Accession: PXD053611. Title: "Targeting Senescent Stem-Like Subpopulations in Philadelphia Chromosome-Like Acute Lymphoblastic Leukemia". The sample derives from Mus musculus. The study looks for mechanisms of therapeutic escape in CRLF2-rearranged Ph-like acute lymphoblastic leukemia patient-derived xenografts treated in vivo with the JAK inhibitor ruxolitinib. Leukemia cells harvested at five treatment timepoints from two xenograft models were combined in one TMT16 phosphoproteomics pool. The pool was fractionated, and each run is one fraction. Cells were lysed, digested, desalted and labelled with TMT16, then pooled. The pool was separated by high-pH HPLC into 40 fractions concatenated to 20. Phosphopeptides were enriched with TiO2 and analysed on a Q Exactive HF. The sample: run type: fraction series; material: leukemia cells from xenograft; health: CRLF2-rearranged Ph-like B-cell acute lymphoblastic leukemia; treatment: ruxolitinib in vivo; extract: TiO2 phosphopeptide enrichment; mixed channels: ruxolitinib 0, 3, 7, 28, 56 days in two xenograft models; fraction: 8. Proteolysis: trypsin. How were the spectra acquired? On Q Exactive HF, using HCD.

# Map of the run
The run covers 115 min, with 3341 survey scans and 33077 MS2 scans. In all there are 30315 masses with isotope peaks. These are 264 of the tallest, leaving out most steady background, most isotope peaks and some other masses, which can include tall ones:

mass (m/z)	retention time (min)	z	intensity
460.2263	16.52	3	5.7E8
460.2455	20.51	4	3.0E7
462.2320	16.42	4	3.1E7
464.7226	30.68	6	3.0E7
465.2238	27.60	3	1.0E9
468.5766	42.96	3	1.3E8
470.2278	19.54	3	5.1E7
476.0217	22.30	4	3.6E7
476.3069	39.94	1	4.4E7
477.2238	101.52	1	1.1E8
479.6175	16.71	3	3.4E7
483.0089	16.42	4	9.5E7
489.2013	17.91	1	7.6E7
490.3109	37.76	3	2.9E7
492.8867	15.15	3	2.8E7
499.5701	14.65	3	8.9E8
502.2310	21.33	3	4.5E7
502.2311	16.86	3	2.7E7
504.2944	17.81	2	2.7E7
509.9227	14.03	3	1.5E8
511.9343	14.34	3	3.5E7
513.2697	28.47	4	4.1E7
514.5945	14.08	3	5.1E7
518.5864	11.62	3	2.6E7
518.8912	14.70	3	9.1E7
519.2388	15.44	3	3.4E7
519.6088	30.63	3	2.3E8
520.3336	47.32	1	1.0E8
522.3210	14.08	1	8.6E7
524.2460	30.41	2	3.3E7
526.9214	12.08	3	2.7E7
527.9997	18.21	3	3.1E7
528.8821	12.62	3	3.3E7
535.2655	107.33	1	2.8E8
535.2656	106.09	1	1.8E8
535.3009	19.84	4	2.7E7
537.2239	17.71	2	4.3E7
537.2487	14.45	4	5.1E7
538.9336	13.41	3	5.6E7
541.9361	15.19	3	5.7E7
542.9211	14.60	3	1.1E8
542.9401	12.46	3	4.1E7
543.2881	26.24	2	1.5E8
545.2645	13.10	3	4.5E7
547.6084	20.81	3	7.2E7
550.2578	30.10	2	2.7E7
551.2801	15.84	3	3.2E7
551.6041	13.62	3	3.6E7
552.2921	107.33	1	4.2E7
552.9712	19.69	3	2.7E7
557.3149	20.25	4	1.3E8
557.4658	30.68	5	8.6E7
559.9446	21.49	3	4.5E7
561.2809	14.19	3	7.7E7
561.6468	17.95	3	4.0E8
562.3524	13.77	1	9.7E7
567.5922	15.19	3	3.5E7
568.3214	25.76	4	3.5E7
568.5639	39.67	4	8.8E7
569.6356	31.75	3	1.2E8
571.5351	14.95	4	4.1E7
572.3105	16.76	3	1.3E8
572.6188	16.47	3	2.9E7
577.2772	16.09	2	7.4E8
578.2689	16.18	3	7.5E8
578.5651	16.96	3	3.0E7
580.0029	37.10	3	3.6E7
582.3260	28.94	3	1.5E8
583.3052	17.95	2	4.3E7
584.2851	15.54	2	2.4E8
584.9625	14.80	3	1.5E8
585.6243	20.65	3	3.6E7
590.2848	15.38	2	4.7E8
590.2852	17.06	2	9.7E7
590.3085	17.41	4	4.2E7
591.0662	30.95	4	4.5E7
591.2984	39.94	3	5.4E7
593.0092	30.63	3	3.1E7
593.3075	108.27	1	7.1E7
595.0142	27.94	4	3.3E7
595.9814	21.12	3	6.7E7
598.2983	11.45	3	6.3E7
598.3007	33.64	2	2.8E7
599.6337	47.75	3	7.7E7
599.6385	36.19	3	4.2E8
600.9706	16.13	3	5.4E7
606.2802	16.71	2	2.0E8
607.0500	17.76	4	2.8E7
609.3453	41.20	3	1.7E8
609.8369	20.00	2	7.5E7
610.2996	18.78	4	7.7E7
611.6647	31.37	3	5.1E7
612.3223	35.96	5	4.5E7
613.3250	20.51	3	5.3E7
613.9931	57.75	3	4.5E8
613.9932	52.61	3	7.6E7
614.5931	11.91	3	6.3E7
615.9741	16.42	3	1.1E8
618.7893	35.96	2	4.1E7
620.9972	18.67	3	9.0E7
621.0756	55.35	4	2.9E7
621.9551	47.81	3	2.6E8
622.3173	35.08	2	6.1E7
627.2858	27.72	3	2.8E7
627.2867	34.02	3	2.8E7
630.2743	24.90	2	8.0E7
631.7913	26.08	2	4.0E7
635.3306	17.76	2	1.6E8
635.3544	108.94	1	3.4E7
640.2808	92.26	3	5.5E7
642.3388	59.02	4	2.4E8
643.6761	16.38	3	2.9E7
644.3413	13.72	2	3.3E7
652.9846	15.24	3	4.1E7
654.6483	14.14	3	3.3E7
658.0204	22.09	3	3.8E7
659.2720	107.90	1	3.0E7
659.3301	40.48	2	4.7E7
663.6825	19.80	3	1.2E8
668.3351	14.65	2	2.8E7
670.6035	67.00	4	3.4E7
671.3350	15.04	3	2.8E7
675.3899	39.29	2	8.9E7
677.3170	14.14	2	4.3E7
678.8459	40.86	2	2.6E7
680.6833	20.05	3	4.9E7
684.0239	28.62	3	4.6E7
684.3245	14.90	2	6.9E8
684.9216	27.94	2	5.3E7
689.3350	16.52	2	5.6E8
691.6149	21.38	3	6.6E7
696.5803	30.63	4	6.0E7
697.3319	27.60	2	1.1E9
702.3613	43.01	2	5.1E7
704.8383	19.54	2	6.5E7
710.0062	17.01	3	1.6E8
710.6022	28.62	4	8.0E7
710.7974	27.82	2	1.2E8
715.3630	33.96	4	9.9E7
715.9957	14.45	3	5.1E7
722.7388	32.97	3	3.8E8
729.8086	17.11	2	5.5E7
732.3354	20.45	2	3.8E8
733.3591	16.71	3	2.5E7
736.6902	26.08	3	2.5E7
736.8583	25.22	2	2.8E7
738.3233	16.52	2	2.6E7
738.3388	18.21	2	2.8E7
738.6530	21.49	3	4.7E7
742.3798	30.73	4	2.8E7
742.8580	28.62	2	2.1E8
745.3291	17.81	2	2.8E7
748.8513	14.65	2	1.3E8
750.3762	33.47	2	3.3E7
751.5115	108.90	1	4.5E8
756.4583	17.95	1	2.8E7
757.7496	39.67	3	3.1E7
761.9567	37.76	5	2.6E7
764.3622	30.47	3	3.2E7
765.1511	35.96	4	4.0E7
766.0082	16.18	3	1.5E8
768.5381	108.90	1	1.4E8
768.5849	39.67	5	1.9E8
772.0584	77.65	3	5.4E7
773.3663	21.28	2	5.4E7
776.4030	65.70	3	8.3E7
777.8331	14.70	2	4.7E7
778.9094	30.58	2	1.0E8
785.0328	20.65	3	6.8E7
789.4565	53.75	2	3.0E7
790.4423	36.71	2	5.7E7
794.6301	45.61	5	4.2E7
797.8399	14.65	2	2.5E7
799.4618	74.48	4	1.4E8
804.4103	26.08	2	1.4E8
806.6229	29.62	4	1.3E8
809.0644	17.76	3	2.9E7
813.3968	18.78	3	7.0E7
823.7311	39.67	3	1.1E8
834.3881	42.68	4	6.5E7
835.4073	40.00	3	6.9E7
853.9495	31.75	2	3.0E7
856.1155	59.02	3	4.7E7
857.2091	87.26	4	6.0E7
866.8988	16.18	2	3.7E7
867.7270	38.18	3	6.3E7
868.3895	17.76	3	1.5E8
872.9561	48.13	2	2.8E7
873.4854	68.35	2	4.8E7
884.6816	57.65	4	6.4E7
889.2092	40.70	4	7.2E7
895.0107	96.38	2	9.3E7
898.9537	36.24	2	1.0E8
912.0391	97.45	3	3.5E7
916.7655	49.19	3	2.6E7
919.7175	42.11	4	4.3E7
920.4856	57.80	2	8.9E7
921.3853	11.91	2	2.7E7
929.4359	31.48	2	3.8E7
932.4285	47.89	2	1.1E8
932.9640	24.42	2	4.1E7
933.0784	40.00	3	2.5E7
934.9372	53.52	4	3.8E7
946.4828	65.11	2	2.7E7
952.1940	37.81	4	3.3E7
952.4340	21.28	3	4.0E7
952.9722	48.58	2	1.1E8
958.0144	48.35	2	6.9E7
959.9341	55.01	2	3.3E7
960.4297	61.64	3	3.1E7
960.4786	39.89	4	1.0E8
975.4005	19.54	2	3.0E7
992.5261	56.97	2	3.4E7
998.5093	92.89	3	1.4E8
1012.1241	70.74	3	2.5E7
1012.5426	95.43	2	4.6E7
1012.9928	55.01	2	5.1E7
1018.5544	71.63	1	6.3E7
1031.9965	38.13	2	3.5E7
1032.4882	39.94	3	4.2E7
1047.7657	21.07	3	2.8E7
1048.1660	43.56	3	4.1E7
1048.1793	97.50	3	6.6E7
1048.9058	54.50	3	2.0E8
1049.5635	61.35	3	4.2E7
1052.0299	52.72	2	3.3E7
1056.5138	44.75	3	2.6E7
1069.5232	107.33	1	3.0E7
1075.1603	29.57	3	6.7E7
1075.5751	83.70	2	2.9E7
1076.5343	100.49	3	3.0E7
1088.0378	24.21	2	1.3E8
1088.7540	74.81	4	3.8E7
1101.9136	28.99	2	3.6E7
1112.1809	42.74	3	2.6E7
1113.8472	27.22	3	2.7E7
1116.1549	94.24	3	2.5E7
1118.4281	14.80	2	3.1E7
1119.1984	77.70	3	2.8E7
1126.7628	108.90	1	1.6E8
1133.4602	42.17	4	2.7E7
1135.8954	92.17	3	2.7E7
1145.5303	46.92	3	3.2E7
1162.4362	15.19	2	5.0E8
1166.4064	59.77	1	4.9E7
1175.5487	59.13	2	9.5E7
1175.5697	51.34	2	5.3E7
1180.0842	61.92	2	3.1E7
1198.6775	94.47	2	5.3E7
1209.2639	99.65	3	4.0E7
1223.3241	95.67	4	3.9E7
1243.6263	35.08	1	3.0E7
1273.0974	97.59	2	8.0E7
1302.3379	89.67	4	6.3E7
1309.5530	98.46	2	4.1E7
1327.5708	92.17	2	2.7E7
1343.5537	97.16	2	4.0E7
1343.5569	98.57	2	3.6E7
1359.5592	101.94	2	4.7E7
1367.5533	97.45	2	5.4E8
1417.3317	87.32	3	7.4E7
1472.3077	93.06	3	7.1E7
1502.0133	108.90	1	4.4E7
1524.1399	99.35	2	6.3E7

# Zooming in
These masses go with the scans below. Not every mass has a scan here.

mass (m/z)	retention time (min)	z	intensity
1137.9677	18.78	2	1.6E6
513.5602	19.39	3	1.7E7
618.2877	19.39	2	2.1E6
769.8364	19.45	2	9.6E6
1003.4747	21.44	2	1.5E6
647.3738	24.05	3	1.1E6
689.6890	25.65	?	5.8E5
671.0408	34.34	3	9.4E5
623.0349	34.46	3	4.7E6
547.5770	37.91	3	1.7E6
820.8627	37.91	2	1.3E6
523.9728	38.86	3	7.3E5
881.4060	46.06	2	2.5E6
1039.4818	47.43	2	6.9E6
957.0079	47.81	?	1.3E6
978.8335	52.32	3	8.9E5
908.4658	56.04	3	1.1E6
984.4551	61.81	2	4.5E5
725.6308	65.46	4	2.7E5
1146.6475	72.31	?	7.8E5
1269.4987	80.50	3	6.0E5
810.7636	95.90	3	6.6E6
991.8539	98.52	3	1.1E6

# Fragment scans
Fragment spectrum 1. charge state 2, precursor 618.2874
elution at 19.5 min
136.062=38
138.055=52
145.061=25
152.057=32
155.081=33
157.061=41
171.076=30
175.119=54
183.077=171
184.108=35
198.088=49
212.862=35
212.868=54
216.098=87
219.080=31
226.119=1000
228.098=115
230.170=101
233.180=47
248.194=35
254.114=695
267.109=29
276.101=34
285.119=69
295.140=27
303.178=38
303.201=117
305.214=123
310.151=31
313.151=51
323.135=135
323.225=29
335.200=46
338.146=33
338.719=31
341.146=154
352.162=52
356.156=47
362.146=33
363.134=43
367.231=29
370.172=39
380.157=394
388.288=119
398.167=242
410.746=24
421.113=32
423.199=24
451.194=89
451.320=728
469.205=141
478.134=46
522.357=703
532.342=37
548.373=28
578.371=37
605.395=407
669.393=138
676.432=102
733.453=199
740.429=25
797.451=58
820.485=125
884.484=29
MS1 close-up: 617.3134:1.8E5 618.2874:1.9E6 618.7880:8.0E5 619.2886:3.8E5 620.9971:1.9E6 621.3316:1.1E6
Matches:
  [Acetyl]-AS[Phospho]ASGAM[Oxidation]AK[TMTpro] (confidence 99%)
Peaks accounted for: 145.06 = internal-SG | 183.08 = b2-H3PO4 | 198.09 = internal-ASG-H2O | 216.10 = internal-ASG | 219.08 = internal-AM[Oxidation] | 254.11 = b3-H3PO4 | 276.10 = internal-GAM[Oxidation] | 305.21 = cleaved tag | 341.15 = b4-H3PO4 | 363.13 = internal-SGAM[Oxidation] | 398.17 = b5-H3PO4 | 421.11 = b4-H2O | 451.32 = y1 | 469.21 = b6-H3PO4 | 478.13 = b5-H2O | 522.36 = y2 | 605.40 = y3-CH4SO | 669.39 = y3 | 676.43 = y4-CH4SO | 733.45 = y5-CH4SO | 740.43 = y4 | 797.45 = y5 | 820.49 = y6-CH4SO | 884.48 = y6

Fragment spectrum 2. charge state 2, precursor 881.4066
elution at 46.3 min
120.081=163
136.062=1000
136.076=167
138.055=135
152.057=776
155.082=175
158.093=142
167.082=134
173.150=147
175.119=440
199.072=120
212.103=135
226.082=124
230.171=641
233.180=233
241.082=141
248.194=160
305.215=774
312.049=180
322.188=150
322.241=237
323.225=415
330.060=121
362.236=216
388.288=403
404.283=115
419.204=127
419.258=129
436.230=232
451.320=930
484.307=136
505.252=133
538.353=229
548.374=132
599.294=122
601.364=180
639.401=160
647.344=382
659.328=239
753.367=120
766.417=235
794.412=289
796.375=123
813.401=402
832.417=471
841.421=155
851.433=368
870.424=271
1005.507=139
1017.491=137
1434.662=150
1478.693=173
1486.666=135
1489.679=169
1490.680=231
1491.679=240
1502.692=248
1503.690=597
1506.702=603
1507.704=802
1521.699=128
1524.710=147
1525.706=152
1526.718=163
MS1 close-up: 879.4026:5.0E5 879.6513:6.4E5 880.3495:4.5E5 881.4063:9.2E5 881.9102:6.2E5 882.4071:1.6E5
Matches:
  [TMTpro]-GGGGNFGPGPGS[Phospho]NFR (confidence 99%)
Peaks accounted for: 120.08 = imm F | 158.09 = y1-NH3 | 175.12 = y1 | 212.10 = internal-GPG | 305.22 = cleaved tag | 322.19 = y2 | 362.24 = b1 | 419.20 = y3-NH3 | 419.26 = b2 | 436.23 = y3 | 505.25 = y4-H3PO4 | 647.34 = b5 | 659.33 = y6-H3PO4 | 766.42 = a6 | 794.41 = b6 | 813.40 = y8-H3PO4 | 832.42 = precursor-H3PO4++ | 851.43 = b7 | 870.42 = y9-H3PO4 | 1005.51 = b9 | 1017.49 = y10-H3PO4

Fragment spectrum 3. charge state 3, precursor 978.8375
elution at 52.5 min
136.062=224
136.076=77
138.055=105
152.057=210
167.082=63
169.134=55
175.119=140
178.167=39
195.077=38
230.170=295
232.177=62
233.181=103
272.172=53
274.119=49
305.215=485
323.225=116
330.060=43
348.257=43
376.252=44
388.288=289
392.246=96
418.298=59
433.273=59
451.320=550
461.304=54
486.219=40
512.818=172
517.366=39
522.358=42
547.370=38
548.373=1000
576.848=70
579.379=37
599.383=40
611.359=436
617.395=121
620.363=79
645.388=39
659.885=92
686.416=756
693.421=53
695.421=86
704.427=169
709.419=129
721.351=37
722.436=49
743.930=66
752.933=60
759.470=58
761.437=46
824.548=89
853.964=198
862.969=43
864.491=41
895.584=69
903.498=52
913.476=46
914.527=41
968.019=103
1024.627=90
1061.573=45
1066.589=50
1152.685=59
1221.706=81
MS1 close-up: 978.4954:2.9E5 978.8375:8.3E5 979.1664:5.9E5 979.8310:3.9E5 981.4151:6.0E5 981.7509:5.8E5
Matches:
  [TMTpro]-SK[TMTpro]AEQS[Phospho]PVSSDVEVSS[Phospho]PK[TMTpro] picked at isotope +1 (confidence 85%)
  anything else (confidence 15%)
Peaks accounted for: 305.22 = cleaved tag | 392.25 = b1 | 451.32 = y1 | 486.22 = internal-PVSSD | 512.82 = b4++ | 548.37 = y2 | 576.85 = b5++ | 611.36 = b6-H3PO4++ | 617.40 = y3-H3PO4 | 659.89 = b7-H3PO4++ | 704.43 = y4-H3PO4 | 709.42 = b8-H3PO4++ | 752.93 = b9-H3PO4++ | 824.55 = b2 | 853.96 = b11-H3PO4++ | 895.58 = b3 | 903.50 = b12-H3PO4++ | 968.02 = b13-H3PO4++ | 1024.63 = b4 | 1152.69 = b5 | 1221.71 = b6-H3PO4

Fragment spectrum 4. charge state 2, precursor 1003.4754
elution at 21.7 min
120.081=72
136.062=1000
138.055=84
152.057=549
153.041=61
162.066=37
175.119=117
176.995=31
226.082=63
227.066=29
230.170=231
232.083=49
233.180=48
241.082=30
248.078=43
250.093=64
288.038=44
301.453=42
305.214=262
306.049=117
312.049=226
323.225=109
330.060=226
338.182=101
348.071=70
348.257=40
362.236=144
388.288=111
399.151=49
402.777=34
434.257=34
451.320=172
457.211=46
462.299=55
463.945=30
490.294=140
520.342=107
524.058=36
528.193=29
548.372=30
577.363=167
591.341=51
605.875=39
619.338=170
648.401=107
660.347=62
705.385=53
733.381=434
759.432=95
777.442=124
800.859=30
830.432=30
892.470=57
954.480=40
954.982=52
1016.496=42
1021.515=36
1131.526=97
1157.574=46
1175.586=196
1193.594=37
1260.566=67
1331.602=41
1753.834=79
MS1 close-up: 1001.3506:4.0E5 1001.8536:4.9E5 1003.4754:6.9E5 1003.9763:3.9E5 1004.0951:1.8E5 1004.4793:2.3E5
Matches:
  [TMTpro]-GQENPGEDEAGS[Phospho]K[TMTpro] (confidence 99%)
Peaks accounted for: 305.21 = cleaved tag | 362.24 = b1 | 399.15 = internal-PGED | 451.32 = y1 | 462.30 = a2 | 490.29 = b2 | 520.34 = y2-H3PO4 | 528.19 = internal-PGEDE | 577.36 = y3-H3PO4 | 591.34 = a3 | 619.34 = b3 | 648.40 = y4-H3PO4 | 705.39 = a4 | 733.38 = b4 | 777.44 = y5-H3PO4 | 830.43 = b5 | 892.47 = y6-H3PO4 | 954.48 = precursor-H3PO4++ | 954.98 = precursor-H3PO4++ 13C | 1016.50 = b7 | 1021.52 = y7-H3PO4 | 1131.53 = b8 | 1175.59 = y9-H3PO4 | 1260.57 = b9 | 1331.60 = b10

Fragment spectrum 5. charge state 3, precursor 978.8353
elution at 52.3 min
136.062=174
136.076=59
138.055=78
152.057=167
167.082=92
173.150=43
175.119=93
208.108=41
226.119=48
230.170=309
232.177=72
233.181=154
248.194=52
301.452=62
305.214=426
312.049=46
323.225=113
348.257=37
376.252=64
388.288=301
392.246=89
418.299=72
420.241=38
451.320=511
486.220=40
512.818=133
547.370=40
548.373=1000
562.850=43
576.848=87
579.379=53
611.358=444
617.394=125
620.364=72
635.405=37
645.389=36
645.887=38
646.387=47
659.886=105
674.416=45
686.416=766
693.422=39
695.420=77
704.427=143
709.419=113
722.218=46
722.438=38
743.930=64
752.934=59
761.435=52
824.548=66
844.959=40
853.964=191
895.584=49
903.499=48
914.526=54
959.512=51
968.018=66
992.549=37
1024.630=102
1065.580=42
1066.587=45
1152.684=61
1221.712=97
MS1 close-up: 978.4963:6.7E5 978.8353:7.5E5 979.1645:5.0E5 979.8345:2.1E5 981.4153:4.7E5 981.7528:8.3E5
Matches:
  [TMTpro]-SK[TMTpro]AEQS[Phospho]PVSSDVEVSS[Phospho]PK[TMTpro] picked at isotope +1 (confidence 65%)
  [TMTpro]-SK[TMTpro]AEQS[Phospho]PVSSDVEVS[Phospho]SPK[TMTpro] picked at isotope +1 (confidence 35%)
The doubt is over which residue is modified.
Peaks accounted for (first sequence): 305.21 = cleaved tag | 392.25 = b1 | 451.32 = y1 | 486.22 = internal-PVSSD | 512.82 = b4++ | 548.37 = y2 | 576.85 = b5++ | 611.36 = b6-H3PO4++ | 617.39 = y3-H3PO4 | 659.89 = b7-H3PO4++ | 704.43 = y4-H3PO4 | 709.42 = b8-H3PO4++ | 752.93 = b9-H3PO4++ | 824.55 = b2 | 853.96 = b11-H3PO4++ | 895.58 = b3 | 903.50 = b12-H3PO4++ | 968.02 = b13-H3PO4++ | 1024.63 = b4 | 1152.68 = b5 | 1221.71 = b6-H3PO4

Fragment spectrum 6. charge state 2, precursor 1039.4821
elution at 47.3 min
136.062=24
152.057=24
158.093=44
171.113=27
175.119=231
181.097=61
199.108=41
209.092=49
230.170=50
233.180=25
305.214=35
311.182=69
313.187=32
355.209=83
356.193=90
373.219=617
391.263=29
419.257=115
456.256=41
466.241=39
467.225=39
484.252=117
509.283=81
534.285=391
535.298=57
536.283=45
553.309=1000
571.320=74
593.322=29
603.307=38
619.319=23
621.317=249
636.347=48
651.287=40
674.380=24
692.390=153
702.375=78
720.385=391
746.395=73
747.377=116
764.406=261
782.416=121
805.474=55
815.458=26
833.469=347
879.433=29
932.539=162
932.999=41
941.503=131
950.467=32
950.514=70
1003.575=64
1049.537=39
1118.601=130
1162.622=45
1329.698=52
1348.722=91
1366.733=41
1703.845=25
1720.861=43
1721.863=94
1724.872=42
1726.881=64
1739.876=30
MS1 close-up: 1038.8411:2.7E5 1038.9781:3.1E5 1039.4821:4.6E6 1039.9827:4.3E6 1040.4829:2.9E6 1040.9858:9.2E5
Matches:
  [TMTpro]-NDSVIVADQT[Phospho]PT[Phospho]PTR (confidence 99%)
Peaks accounted for: 158.09 = y1-NH3 | 171.11 = internal-VA | 175.12 = y1 | 181.10 = internal-PT-H2O | 199.11 = internal-PT | 305.21 = cleaved tag | 355.21 = y3-H2O | 356.19 = y3-NH3 | 373.22 = y3 | 391.26 = a1 | 419.26 = b1 | 456.26 = y4-H3PO4 | 534.29 = b2 | 553.31 = y5-H3PO4 | 593.32 = a3 | 603.31 = b3-H2O | 621.32 = b3 | 651.29 = y5 | 692.39 = a4 | 702.38 = b4-H2O | 720.39 = b4 | 805.47 = a5 | 815.46 = b5-H2O | 833.47 = b5 | 932.54 = b6 | 1003.58 = b7 | 1118.60 = b8 | 1329.70 = b10-H3PO4

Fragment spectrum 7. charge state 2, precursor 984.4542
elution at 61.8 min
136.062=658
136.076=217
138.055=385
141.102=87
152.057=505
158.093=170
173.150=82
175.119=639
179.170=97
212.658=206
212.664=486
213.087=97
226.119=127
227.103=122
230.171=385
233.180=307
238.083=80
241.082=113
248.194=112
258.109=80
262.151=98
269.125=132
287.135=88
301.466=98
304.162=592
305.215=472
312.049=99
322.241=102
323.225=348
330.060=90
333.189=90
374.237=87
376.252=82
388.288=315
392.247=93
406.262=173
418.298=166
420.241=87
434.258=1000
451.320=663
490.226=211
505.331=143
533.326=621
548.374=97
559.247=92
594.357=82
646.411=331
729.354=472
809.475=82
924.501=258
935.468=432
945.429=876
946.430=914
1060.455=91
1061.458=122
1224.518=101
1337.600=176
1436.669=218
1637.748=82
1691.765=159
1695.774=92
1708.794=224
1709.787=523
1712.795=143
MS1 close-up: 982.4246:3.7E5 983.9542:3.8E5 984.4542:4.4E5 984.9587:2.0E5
Matches:
  [TMTpro]-EVLYDSEGLS[Phospho]ADER picked at isotope +1 (confidence 95%)
Peaks accounted for: 136.08 = imm Y | 158.09 = y1-NH3 | 175.12 = y1 | 287.14 = y2-NH3 | 304.16 = y2 | 305.22 = cleaved tag | 406.26 = a1 | 434.26 = b1 | 490.23 = y4 | 505.33 = a2 | 533.33 = b2 | 559.25 = y5-H3PO4 | 646.41 = b3 | 729.35 = y7-H3PO4 | 809.48 = b4 | 924.50 = b5 | 945.43 = y9-H3PO4 | 946.43 = y9-H3PO4 13C | 1060.46 = y10-H3PO4 | 1061.46 = y10-H3PO4 13C

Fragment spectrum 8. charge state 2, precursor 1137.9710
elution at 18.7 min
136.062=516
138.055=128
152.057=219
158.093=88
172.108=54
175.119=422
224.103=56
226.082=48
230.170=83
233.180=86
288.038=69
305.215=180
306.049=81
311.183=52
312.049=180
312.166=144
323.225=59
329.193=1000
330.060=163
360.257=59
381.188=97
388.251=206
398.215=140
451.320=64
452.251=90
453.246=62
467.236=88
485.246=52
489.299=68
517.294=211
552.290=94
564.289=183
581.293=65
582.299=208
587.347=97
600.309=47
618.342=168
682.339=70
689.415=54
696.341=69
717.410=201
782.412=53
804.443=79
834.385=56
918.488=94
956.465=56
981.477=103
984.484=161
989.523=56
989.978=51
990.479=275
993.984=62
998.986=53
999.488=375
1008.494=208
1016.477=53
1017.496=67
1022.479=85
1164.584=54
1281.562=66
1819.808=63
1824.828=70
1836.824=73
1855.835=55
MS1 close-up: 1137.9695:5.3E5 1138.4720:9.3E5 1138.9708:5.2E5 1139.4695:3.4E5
Matches:
  [TMTpro]-M[Oxidation]ETVS[Phospho]NASSSSNPSS[Phospho]PGR (confidence 45%)
  [TMTpro]-M[Oxidation]ETVSNAS[Phospho]SSSNPSS[Phospho]PGR (confidence 15%)
  [TMTpro]-M[Oxidation]ETVSNASS[Phospho]SSNPSS[Phospho]PGR (confidence 15%)
  [TMTpro]-M[Oxidation]ETVSNASSSS[Phospho]NPSS[Phospho]PGR (confidence 10%)
  anything else (confidence 15%)
The doubt is over which residue is modified.
Peaks accounted for (first sequence): 158.09 = y1-NH3 | 175.12 = y1 | 305.22 = cleaved tag | 311.18 = y3-H2O | 312.17 = y3-NH3 | 329.19 = y3 | 398.22 = y4-H3PO4 | 452.25 = b1 | 485.25 = y5-H3PO4 | 517.29 = b2-CH4SO | 581.29 = b2 | 582.30 = y6-H3PO4 | 618.34 = b3-CH4SO | 682.34 = b3 | 696.34 = y7-H3PO4 | 717.41 = b4-CH4SO

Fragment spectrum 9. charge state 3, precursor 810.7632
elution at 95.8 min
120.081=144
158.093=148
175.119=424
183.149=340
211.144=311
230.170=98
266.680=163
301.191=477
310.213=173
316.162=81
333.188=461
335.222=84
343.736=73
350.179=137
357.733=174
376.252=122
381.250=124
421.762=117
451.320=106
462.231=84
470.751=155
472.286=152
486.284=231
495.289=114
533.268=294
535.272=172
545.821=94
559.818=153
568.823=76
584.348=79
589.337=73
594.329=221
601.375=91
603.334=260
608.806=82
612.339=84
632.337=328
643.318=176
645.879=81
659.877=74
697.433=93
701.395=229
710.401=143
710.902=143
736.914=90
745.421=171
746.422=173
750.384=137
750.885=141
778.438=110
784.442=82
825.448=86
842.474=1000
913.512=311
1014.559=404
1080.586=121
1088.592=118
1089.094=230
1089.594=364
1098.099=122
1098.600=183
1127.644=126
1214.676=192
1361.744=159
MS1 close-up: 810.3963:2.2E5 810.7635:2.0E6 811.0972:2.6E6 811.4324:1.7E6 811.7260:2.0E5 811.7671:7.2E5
Matches:
  [TMTpro]-ARS[Phospho]IQEFSLTAPLVAESAR (confidence 99%)
Peaks accounted for: 120.08 = imm F | 158.09 = y1-NH3 | 175.12 = y1 | 183.15 = internal-PL-CO | 211.14 = internal-PL | 266.68 = b2++ | 301.19 = b3-H3PO4++ | 310.21 = internal-PLV | 316.16 = y3-NH3 | 333.19 = y3 | 350.18 = b3++ | 357.73 = b4-H3PO4++ | 376.25 = b1 | 381.25 = internal-APLV | 421.76 = b5-H3PO4++ | 462.23 = y4 | 470.75 = b5++ | 486.28 = b6-H3PO4++ | 533.27 = y5 | 535.27 = b6++ | 559.82 = b7-H3PO4++ | 601.38 = b3-H3PO4 | 603.33 = b8-H3PO4++ | 608.81 = b7++ | 632.34 = y6 | 643.32 = b8-H2O++ | 659.88 = b9-H3PO4++ | 710.40 = b10-H3PO4++ | 710.90 = b10-H3PO4++ 13C | 745.42 = y7 | 750.38 = b10-H2O++ | 750.89 = b10-H2O++ 13C | 825.45 = y8-NH3 | 842.47 = y8 | 913.51 = y9 | 1014.56 = y10 | 1127.64 = y11 | 1214.68 = y12 | 1361.74 = y13

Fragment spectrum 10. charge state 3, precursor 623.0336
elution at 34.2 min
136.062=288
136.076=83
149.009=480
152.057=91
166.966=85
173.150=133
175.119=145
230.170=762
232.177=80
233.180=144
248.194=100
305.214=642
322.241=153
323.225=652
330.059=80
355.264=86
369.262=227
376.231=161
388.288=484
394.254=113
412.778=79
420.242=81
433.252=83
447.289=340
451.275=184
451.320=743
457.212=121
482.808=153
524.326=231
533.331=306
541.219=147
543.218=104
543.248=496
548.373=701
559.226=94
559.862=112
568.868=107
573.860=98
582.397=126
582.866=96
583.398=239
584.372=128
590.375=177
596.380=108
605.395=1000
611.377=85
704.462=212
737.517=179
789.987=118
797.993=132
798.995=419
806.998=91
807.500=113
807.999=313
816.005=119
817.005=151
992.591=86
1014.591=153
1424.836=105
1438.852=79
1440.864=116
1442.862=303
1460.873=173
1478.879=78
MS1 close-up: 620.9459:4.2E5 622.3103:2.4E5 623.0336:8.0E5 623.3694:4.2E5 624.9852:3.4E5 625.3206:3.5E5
Matches:
  [TMTpro]-K[TMTpro]SS[Phospho]ATVGPK[TMTpro] (confidence 95%)
Peaks accounted for: 305.21 = cleaved tag | 369.26 = b1++ | 394.25 = y5-H2O++ | 412.78 = b2++ | 447.29 = b3-H3PO4++ | 451.32 = y1 | 482.81 = b4-H3PO4++ | 533.33 = b5-H3PO4++ | 548.37 = y2 | 582.87 = b6-H3PO4++ | 590.38 = precursor-H3PO4+++ | 605.40 = y3 | 611.38 = b7-H3PO4++ | 704.46 = y4 | 737.52 = b1

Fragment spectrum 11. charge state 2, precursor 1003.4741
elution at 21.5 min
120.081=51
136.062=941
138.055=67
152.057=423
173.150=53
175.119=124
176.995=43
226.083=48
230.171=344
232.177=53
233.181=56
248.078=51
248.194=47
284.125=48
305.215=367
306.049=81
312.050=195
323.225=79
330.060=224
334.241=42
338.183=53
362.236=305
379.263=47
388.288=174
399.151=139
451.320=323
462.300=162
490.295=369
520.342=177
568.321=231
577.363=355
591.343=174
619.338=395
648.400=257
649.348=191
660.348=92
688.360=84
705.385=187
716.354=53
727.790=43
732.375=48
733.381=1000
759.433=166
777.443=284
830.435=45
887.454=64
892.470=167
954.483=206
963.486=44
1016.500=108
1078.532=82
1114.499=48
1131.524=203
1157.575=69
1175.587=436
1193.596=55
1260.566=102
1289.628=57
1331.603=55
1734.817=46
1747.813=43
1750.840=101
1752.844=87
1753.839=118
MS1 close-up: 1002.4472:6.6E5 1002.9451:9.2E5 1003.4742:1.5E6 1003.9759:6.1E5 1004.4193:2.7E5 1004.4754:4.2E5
The same precursor as scan 4 and at about the same time. Shared peaks include scan 4's b3, b4, b5, b7, b8, b9, b10 and y1.
Matches:
  [TMTpro]-GQENPGEDEAGS[Phospho]K[TMTpro] (confidence 99%)
Peaks accounted for: 284.13 = internal-PGE | 305.22 = cleaved tag | 334.24 = a1 | 362.24 = b1 | 399.15 = internal-PGED | 451.32 = y1 | 462.30 = a2 | 490.30 = b2 | 520.34 = y2-H3PO4 | 577.36 = y3-H3PO4 | 591.34 = a3 | 619.34 = b3 | 648.40 = y4-H3PO4 | 705.39 = a4 | 716.35 = b4-NH3 | 733.38 = b4 | 777.44 = y5-H3PO4 | 830.44 = b5 | 887.45 = b6 | 892.47 = y6-H3PO4 | 954.48 = precursor-H3PO4++ | 1016.50 = b7 | 1078.53 = y8-H3PO4 | 1114.50 = b8-NH3 | 1131.52 = b8 | 1175.59 = y9-H3PO4 | 1260.57 = b9 | 1289.63 = y10-H3PO4 | 1331.60 = b10

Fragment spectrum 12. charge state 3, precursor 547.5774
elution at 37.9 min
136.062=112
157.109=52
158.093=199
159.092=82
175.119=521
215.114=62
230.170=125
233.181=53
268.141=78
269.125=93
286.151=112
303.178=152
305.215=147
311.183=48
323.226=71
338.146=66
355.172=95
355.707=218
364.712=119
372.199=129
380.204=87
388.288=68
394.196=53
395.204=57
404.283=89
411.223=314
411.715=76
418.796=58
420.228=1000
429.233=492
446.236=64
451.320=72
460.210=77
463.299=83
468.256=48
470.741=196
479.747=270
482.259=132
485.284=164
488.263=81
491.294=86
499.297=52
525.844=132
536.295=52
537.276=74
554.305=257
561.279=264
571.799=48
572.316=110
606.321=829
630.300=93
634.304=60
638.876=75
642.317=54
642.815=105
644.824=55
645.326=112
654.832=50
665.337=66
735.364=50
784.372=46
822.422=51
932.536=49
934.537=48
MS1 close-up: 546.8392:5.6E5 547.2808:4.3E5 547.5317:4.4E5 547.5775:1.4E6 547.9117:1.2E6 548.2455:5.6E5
Matches:
  [TMTpro]-WDERS[Phospho]LS[Phospho]QR (confidence 99%)
Peaks accounted for: 157.11 = y1-H2O | 158.09 = y1-NH3 | 159.09 = imm W | 175.12 = y1 | 286.15 = y2-NH3 | 303.18 = y2 | 305.22 = cleaved tag | 372.20 = y3-H3PO4 | 446.24 = b4++ | 463.30 = a1 | 485.28 = y4-H3PO4 | 491.29 = b1 | 606.32 = b2 | 735.36 = b3

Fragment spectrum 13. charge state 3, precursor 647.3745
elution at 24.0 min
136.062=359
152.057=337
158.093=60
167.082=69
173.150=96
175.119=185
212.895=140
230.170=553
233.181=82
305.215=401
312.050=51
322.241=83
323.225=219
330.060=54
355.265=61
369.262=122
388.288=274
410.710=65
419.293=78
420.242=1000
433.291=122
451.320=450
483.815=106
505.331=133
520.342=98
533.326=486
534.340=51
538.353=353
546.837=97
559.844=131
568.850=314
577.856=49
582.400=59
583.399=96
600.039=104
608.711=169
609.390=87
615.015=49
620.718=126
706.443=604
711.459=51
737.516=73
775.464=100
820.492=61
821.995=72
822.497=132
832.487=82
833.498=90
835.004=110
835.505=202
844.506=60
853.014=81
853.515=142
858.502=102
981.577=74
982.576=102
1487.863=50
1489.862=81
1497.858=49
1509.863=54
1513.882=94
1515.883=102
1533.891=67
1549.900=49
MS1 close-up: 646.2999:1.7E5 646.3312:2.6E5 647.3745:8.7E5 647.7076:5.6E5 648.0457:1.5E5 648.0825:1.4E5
Matches:
  [TMTpro]-K[TMTpro]QTTS[Phospho]PASK[TMTpro] (confidence 98%)
Peaks accounted for: 305.22 = cleaved tag | 369.26 = b1++ | 433.29 = b2++ | 451.32 = y1 | 483.82 = b3++ | 520.34 = y2-H2O | 534.34 = b4++ | 538.35 = y2 | 568.85 = b5-H3PO4++ | 609.39 = y3 | 706.44 = y4 | 737.52 = b1 | 775.46 = y5-H3PO4

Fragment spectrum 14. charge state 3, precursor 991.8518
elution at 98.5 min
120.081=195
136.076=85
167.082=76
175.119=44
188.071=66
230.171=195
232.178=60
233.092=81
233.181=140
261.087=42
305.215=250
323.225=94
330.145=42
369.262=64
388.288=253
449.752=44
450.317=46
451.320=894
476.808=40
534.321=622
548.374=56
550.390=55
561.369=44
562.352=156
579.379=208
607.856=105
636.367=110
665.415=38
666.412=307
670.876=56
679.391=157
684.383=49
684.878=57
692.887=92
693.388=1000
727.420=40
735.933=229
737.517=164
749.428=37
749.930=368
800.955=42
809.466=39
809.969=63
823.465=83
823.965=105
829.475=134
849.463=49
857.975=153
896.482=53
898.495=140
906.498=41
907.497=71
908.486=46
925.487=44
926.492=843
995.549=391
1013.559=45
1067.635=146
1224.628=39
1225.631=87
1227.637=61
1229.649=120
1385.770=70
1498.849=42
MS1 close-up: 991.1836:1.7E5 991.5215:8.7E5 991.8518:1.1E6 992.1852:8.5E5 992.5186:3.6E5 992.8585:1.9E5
Matches:
  [TMTpro]-K[TMTpro]SQDFGNLFSFPS[Phospho]YSQK[TMTpro] picked at isotope +1 (confidence 65%)
  [TMTpro]-K[TMTpro]SQDFGNLFS[Phospho]FPSYSQK[TMTpro] picked at isotope +1 (confidence 30%)
The doubt is over which residue is modified.
Peaks accounted for (first sequence): 120.08 = imm F | 136.08 = imm Y | 305.22 = cleaved tag | 369.26 = b1++ | 449.75 = y5-H3PO4++ | 451.32 = y1 | 476.81 = b3++ | 534.32 = b4++ | 561.37 = y2-H2O | 562.35 = y2-NH3 | 579.38 = y2 | 607.86 = b5++ | 636.37 = b6++ | 666.41 = y3 | 684.38 = b7-H2O++ | 684.88 = b7-NH3++ | 693.39 = b7++ | 737.52 = b1 | 749.93 = b8++ | 823.47 = b9++ | 823.97 = b9++ 13C | 829.48 = y4 | 857.98 = b10-H2O++ | 898.50 = y5-H3PO4 | 995.55 = y6-H3PO4 | 1067.64 = b4 | 1229.65 = y8-H3PO4 | 1385.77 = b7 | 1498.85 = b8

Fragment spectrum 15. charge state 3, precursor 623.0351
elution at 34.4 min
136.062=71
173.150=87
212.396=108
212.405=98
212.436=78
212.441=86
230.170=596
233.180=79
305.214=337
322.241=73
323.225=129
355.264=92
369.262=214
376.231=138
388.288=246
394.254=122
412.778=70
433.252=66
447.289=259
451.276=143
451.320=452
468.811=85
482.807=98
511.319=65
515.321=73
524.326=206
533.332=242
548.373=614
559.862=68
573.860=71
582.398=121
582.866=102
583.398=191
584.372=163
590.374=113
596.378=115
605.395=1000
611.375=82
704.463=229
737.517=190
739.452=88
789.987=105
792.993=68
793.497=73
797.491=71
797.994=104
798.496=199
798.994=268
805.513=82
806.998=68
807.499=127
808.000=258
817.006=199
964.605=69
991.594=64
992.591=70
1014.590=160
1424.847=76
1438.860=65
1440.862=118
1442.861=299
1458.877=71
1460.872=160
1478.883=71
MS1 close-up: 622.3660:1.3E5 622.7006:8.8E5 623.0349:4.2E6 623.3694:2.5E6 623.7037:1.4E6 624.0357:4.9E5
The same precursor as scan 10 and at about the same time. Shared peaks include that scan's b1, b1++, b2++, y1, y2, y3 and y4.
Matches:
  [TMTpro]-K[TMTpro]SS[Phospho]ATVGPK[TMTpro] (confidence 95%)
Peaks accounted for: 305.21 = cleaved tag | 369.26 = b1++ | 394.25 = y5-H2O++ | 412.78 = b2++ | 447.29 = b3-H3PO4++ | 451.32 = y1 | 482.81 = b4-H3PO4++ | 533.33 = b5-H3PO4++ | 548.37 = y2 | 582.87 = b6-H3PO4++ | 590.37 = precursor-H3PO4+++ | 605.40 = y3 | 611.38 = b7-H3PO4++ | 704.46 = y4 | 737.52 = b1 | 805.51 = y5 | 964.61 = b4-H3PO4

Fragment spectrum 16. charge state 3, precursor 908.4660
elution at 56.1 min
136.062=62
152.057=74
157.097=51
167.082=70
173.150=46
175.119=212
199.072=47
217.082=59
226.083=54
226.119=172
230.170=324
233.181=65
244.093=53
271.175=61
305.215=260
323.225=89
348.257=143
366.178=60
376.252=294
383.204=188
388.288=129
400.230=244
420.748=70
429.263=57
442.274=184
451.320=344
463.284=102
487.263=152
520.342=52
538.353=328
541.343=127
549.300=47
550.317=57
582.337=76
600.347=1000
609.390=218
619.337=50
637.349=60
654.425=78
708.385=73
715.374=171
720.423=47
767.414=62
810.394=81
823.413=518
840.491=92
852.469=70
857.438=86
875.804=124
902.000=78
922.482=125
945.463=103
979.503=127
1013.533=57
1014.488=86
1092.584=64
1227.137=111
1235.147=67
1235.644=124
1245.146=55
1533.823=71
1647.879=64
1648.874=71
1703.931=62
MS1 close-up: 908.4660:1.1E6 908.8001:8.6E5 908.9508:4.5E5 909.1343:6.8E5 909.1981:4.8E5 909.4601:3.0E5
Matches:
  [TMTpro]-ASSSADVGISK[TMTpro]S[Phospho]TEDLSPQR (confidence 85%)
  [TMTpro]-ASSSADVGIS[Phospho]K[TMTpro]STEDLSPQR (confidence 10%)
The doubt is over which residue is modified.
Peaks accounted for (first sequence): 157.10 = internal-VG | 175.12 = y1 | 226.12 = internal-PQ | 305.22 = cleaved tag | 348.26 = a1 | 376.25 = b1 | 383.20 = y3-NH3 | 400.23 = y3 | 463.28 = b2 | 487.26 = y4 | 520.34 = internal-SK[TMTpro] | 550.32 = b3 | 582.34 = y5-H2O | 600.35 = y5 | 619.34 = b4-H2O | 637.35 = b4 | 708.39 = b5 | 715.37 = y6 | 767.41 = y11-H3PO4++ | 823.41 = b6 | 852.47 = y13-H3PO4++ | 875.80 = precursor-H3PO4+++ | 902.00 = y14-H3PO4++ | 922.48 = b7 | 945.46 = y8 | 979.50 = b8 | 1013.53 = b15-H3PO4++ | 1014.49 = y9-H3PO4 | 1092.58 = b9 | 1533.82 = y11-H3PO4 | 1703.93 = y13-H3PO4

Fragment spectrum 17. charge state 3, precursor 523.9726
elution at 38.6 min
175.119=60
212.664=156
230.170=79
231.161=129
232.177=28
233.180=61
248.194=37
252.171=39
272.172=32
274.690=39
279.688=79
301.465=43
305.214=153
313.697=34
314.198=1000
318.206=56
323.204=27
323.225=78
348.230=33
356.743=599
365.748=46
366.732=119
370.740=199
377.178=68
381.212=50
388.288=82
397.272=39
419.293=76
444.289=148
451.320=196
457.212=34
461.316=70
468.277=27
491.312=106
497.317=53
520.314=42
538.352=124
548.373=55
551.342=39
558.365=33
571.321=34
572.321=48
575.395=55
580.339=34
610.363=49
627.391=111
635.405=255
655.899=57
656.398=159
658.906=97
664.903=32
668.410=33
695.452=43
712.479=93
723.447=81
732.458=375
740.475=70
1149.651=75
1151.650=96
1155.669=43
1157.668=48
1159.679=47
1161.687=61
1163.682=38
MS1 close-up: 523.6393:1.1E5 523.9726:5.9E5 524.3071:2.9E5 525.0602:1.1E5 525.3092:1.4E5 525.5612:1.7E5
Matches:
  [TMTpro]-RPS[Phospho]LPPSK[TMTpro] (confidence 99%)
Peaks accounted for: 231.16 = b1++ | 279.69 = b2++ | 305.21 = cleaved tag | 314.20 = b3-H3PO4++ | 318.21 = y3++ | 366.73 = y4++ | 370.74 = b4-H3PO4++ | 451.32 = y1 | 461.32 = b1 | 491.31 = precursor-H3PO4+++ | 538.35 = y2 | 558.37 = b2 | 627.39 = b3-H3PO4 | 635.41 = y3 | 732.46 = y4 | 740.48 = b4-H3PO4

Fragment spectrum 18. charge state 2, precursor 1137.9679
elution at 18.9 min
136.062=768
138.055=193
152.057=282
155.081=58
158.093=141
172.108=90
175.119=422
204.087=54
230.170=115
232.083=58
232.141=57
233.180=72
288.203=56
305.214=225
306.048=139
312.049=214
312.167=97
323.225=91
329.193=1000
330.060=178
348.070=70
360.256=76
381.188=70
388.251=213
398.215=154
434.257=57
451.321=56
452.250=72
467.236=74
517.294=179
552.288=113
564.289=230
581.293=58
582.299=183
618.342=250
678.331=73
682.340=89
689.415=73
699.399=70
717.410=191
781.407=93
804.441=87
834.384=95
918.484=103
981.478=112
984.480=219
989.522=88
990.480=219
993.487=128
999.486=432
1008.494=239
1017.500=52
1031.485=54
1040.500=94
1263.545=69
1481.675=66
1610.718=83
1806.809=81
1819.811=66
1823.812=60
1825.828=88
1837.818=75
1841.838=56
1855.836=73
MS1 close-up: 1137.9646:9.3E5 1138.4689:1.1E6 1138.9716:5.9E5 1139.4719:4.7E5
Matches:
  [TMTpro]-M[Oxidation]ETVS[Phospho]NASSSSNPSS[Phospho]PGR (confidence 45%)
  [TMTpro]-M[Oxidation]ETVSNAS[Phospho]SSSNPSS[Phospho]PGR (confidence 15%)
  [TMTpro]-M[Oxidation]ETVSNASS[Phospho]SSNPSS[Phospho]PGR (confidence 15%)
  [TMTpro]-M[Oxidation]ETVSNASSS[Phospho]SNPSS[Phospho]PGR (confidence 10%)
  anything else (confidence 15%)
The doubt is over which residue is modified.
Peaks accounted for (first sequence): 158.09 = y1-NH3 | 175.12 = y1 | 232.14 = y2 | 305.21 = cleaved tag | 312.17 = y3-NH3 | 329.19 = y3 | 398.22 = y4-H3PO4 | 452.25 = b1 | 517.29 = b2-CH4SO | 581.29 = b2 | 582.30 = y6-H3PO4 | 618.34 = b3-CH4SO | 682.34 = b3 | 717.41 = b4-CH4SO | 781.41 = b4

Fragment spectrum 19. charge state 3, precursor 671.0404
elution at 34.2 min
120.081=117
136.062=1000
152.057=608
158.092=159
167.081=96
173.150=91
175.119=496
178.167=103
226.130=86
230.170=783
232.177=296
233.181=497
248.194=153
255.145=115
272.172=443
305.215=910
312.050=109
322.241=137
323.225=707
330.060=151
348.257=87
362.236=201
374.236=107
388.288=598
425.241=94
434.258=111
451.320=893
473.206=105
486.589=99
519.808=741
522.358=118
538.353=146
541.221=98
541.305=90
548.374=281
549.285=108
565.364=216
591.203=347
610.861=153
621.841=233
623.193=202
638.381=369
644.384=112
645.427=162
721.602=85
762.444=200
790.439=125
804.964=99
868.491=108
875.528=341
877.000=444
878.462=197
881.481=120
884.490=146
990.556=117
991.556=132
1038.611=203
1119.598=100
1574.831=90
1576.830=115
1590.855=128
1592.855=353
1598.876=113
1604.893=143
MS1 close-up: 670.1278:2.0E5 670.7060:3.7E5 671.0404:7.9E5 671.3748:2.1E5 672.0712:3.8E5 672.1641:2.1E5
Matches:
  [TMTpro]-GK[TMTpro]EDIS[Phospho]QNK[TMTpro] (confidence 99%)
Peaks accounted for: 305.22 = cleaved tag | 362.24 = b1 | 451.32 = y1 | 519.81 = b4++ | 565.36 = y2 | 610.86 = b6-H3PO4++ | 638.38 = precursor-H3PO4+++ | 762.44 = y4-H3PO4 | 875.53 = y5-H3PO4 | 990.56 = y6-H3PO4 | 991.56 = y6-H3PO4 13C | 1038.61 = b4 | 1119.60 = y7-H3PO4

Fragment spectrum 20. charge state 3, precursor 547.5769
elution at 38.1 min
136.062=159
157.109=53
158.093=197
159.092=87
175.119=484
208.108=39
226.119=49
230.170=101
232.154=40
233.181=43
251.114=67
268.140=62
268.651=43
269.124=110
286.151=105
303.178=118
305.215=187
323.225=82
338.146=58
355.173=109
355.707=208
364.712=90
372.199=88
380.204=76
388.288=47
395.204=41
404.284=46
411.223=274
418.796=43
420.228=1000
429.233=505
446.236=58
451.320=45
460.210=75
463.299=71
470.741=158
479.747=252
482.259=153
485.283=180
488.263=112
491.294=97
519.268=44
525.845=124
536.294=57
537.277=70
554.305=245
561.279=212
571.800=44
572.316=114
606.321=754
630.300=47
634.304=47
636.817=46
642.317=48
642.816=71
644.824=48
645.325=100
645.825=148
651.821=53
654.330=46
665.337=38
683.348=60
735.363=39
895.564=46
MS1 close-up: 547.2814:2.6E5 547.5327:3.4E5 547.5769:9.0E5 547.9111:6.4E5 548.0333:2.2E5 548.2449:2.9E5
Same precursor as scan 12 and at about the same time. The peaks in common include that scan's b1, b2, b3, b4++, y1 and y2.
Matches:
  [TMTpro]-WDERS[Phospho]LS[Phospho]QR (confidence 99%)
Peaks accounted for: 157.11 = y1-H2O | 158.09 = y1-NH3 | 159.09 = imm W | 175.12 = y1 | 286.15 = y2-NH3 | 303.18 = y2 | 305.22 = cleaved tag | 372.20 = y3-H3PO4 | 446.24 = b4++ | 463.30 = a1 | 485.28 = y4-H3PO4 | 491.29 = b1 | 606.32 = b2 | 735.36 = b3

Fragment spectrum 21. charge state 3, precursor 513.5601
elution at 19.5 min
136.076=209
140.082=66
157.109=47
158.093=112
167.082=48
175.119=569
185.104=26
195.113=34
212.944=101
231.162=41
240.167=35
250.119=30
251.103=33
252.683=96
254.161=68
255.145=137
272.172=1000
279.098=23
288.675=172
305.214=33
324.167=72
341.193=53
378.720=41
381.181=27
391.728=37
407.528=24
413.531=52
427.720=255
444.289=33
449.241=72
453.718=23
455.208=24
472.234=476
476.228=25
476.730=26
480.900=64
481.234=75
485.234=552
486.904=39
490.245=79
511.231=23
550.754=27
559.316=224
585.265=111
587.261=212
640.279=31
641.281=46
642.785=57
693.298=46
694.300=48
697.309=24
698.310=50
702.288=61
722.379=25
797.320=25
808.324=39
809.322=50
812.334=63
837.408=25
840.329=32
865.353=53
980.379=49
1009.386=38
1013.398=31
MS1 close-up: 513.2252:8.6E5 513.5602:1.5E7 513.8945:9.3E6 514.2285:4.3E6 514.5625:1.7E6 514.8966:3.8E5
Matches:
  [TMTpro]-RDYDDMS[Phospho]PR (confidence 99%)
Peaks accounted for: 136.08 = imm Y | 157.11 = y1-H2O | 158.09 = y1-NH3 | 175.12 = y1 | 231.16 = b1++ | 251.10 = internal-DY-CO | 254.16 = y2-H2O | 255.15 = y2-NH3 | 272.17 = y2 | 279.10 = internal-DY | 288.68 = b2++ | 305.21 = cleaved tag | 341.19 = y3-H3PO4 | 427.72 = b4++ | 472.23 = y4-H3PO4 | 476.23 = b5-H2O++ | 476.73 = b5-H2O++ 13C | 480.90 = precursor-H3PO4+++ | 481.23 = precursor-H3PO4+++ 13C | 485.23 = b5++ | 550.75 = b6++ | 559.32 = b2-NH3 | 585.27 = b7-H3PO4++ | 587.26 = y5-H3PO4 | 702.29 = y6-H3PO4 | 722.38 = b3-NH3 | 837.41 = b4-NH3 | 865.35 = y7-H3PO4 | 980.38 = y8-H3PO4

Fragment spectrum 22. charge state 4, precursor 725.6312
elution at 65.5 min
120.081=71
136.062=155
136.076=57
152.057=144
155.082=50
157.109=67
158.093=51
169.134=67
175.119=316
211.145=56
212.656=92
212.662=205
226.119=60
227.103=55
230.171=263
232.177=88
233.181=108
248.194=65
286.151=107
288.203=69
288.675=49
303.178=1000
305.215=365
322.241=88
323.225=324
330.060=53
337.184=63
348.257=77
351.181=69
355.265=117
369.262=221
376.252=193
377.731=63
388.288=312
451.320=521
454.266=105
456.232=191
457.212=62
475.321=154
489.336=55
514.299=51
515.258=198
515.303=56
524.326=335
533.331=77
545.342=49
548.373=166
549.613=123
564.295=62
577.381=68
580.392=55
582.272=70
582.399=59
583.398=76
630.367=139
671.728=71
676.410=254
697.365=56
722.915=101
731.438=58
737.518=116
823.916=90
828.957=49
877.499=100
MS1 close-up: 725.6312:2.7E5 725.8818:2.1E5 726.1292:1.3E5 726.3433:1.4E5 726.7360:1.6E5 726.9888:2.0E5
Matches:
  [TMTpro]-K[TMTpro]PSSS[Phospho]PDLWK[TMTpro]VS[Phospho]PDQR (confidence 25%)
  [TMTpro]-K[TMTpro]PSS[Phospho]S[Phospho]PDLWK[TMTpro]VSPDQR (confidence 20%)
  [TMTpro]-K[TMTpro]PS[Phospho]SS[Phospho]PDLWK[TMTpro]VSPDQR (confidence 15%)
  [TMTpro]-K[TMTpro]PS[Phospho]SSPDLWK[TMTpro]VS[Phospho]PDQR (confidence 10%)
  anything else (confidence 30%)
The doubt is over which residue is modified.
Peaks accounted for (first sequence): 157.11 = y1-H2O | 158.09 = y1-NH3 | 175.12 = y1 | 286.15 = y2-NH3 | 303.18 = y2 | 305.22 = cleaved tag | 369.26 = b1++ | 515.26 = y4 | 737.52 = b1

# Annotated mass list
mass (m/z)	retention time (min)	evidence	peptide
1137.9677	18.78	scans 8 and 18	[TMTpro]-M[Oxidation]ETVS[Phospho]NASSSSNPSS[Phospho]PGR (site uncertain)
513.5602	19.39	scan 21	[TMTpro]-RDYDDMS[Phospho]PR
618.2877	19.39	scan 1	[Acetyl]-AS[Phospho]ASGAM[Oxidation]AK[TMTpro]
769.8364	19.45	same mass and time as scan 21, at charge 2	[TMTpro]-RDYDDMS[Phospho]PR
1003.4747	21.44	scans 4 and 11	[TMTpro]-GQENPGEDEAGS[Phospho]K[TMTpro]
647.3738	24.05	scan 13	[TMTpro]-K[TMTpro]QTTS[Phospho]PASK[TMTpro]
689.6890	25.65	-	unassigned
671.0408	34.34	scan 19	[TMTpro]-GK[TMTpro]EDIS[Phospho]QNK[TMTpro]
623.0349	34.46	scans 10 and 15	[TMTpro]-K[TMTpro]SS[Phospho]ATVGPK[TMTpro]
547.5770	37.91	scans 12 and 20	[TMTpro]-WDERS[Phospho]LS[Phospho]QR
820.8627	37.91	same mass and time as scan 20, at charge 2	[TMTpro]-WDERS[Phospho]LS[Phospho]QR
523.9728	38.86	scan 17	[TMTpro]-RPS[Phospho]LPPSK[TMTpro]
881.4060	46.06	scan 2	[TMTpro]-GGGGNFGPGPGS[Phospho]NFR
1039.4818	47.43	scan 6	[TMTpro]-NDSVIVADQT[Phospho]PT[Phospho]PTR
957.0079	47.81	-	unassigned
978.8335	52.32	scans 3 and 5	[TMTpro]-SK[TMTpro]AEQS[Phospho]PVSSDVEVSS[Phospho]PK[TMTpro] picked at isotope +1
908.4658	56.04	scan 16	[TMTpro]-ASSSADVGISK[TMTpro]S[Phospho]TEDLSPQR (site uncertain)
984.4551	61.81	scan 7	[TMTpro]-EVLYDSEGLS[Phospho]ADER picked at isotope +1
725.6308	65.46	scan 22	[TMTpro]-K[TMTpro]PSSS[Phospho]PDLWK[TMTpro]VS[Phospho]PDQR (only a guess)
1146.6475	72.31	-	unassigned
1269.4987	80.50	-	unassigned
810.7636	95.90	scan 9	[TMTpro]-ARS[Phospho]IQEFSLTAPLVAESAR
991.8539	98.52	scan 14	[TMTpro]-K[TMTpro]SQDFGNLFSFPS[Phospho]YSQK[TMTpro] picked at isotope +1 (site uncertain)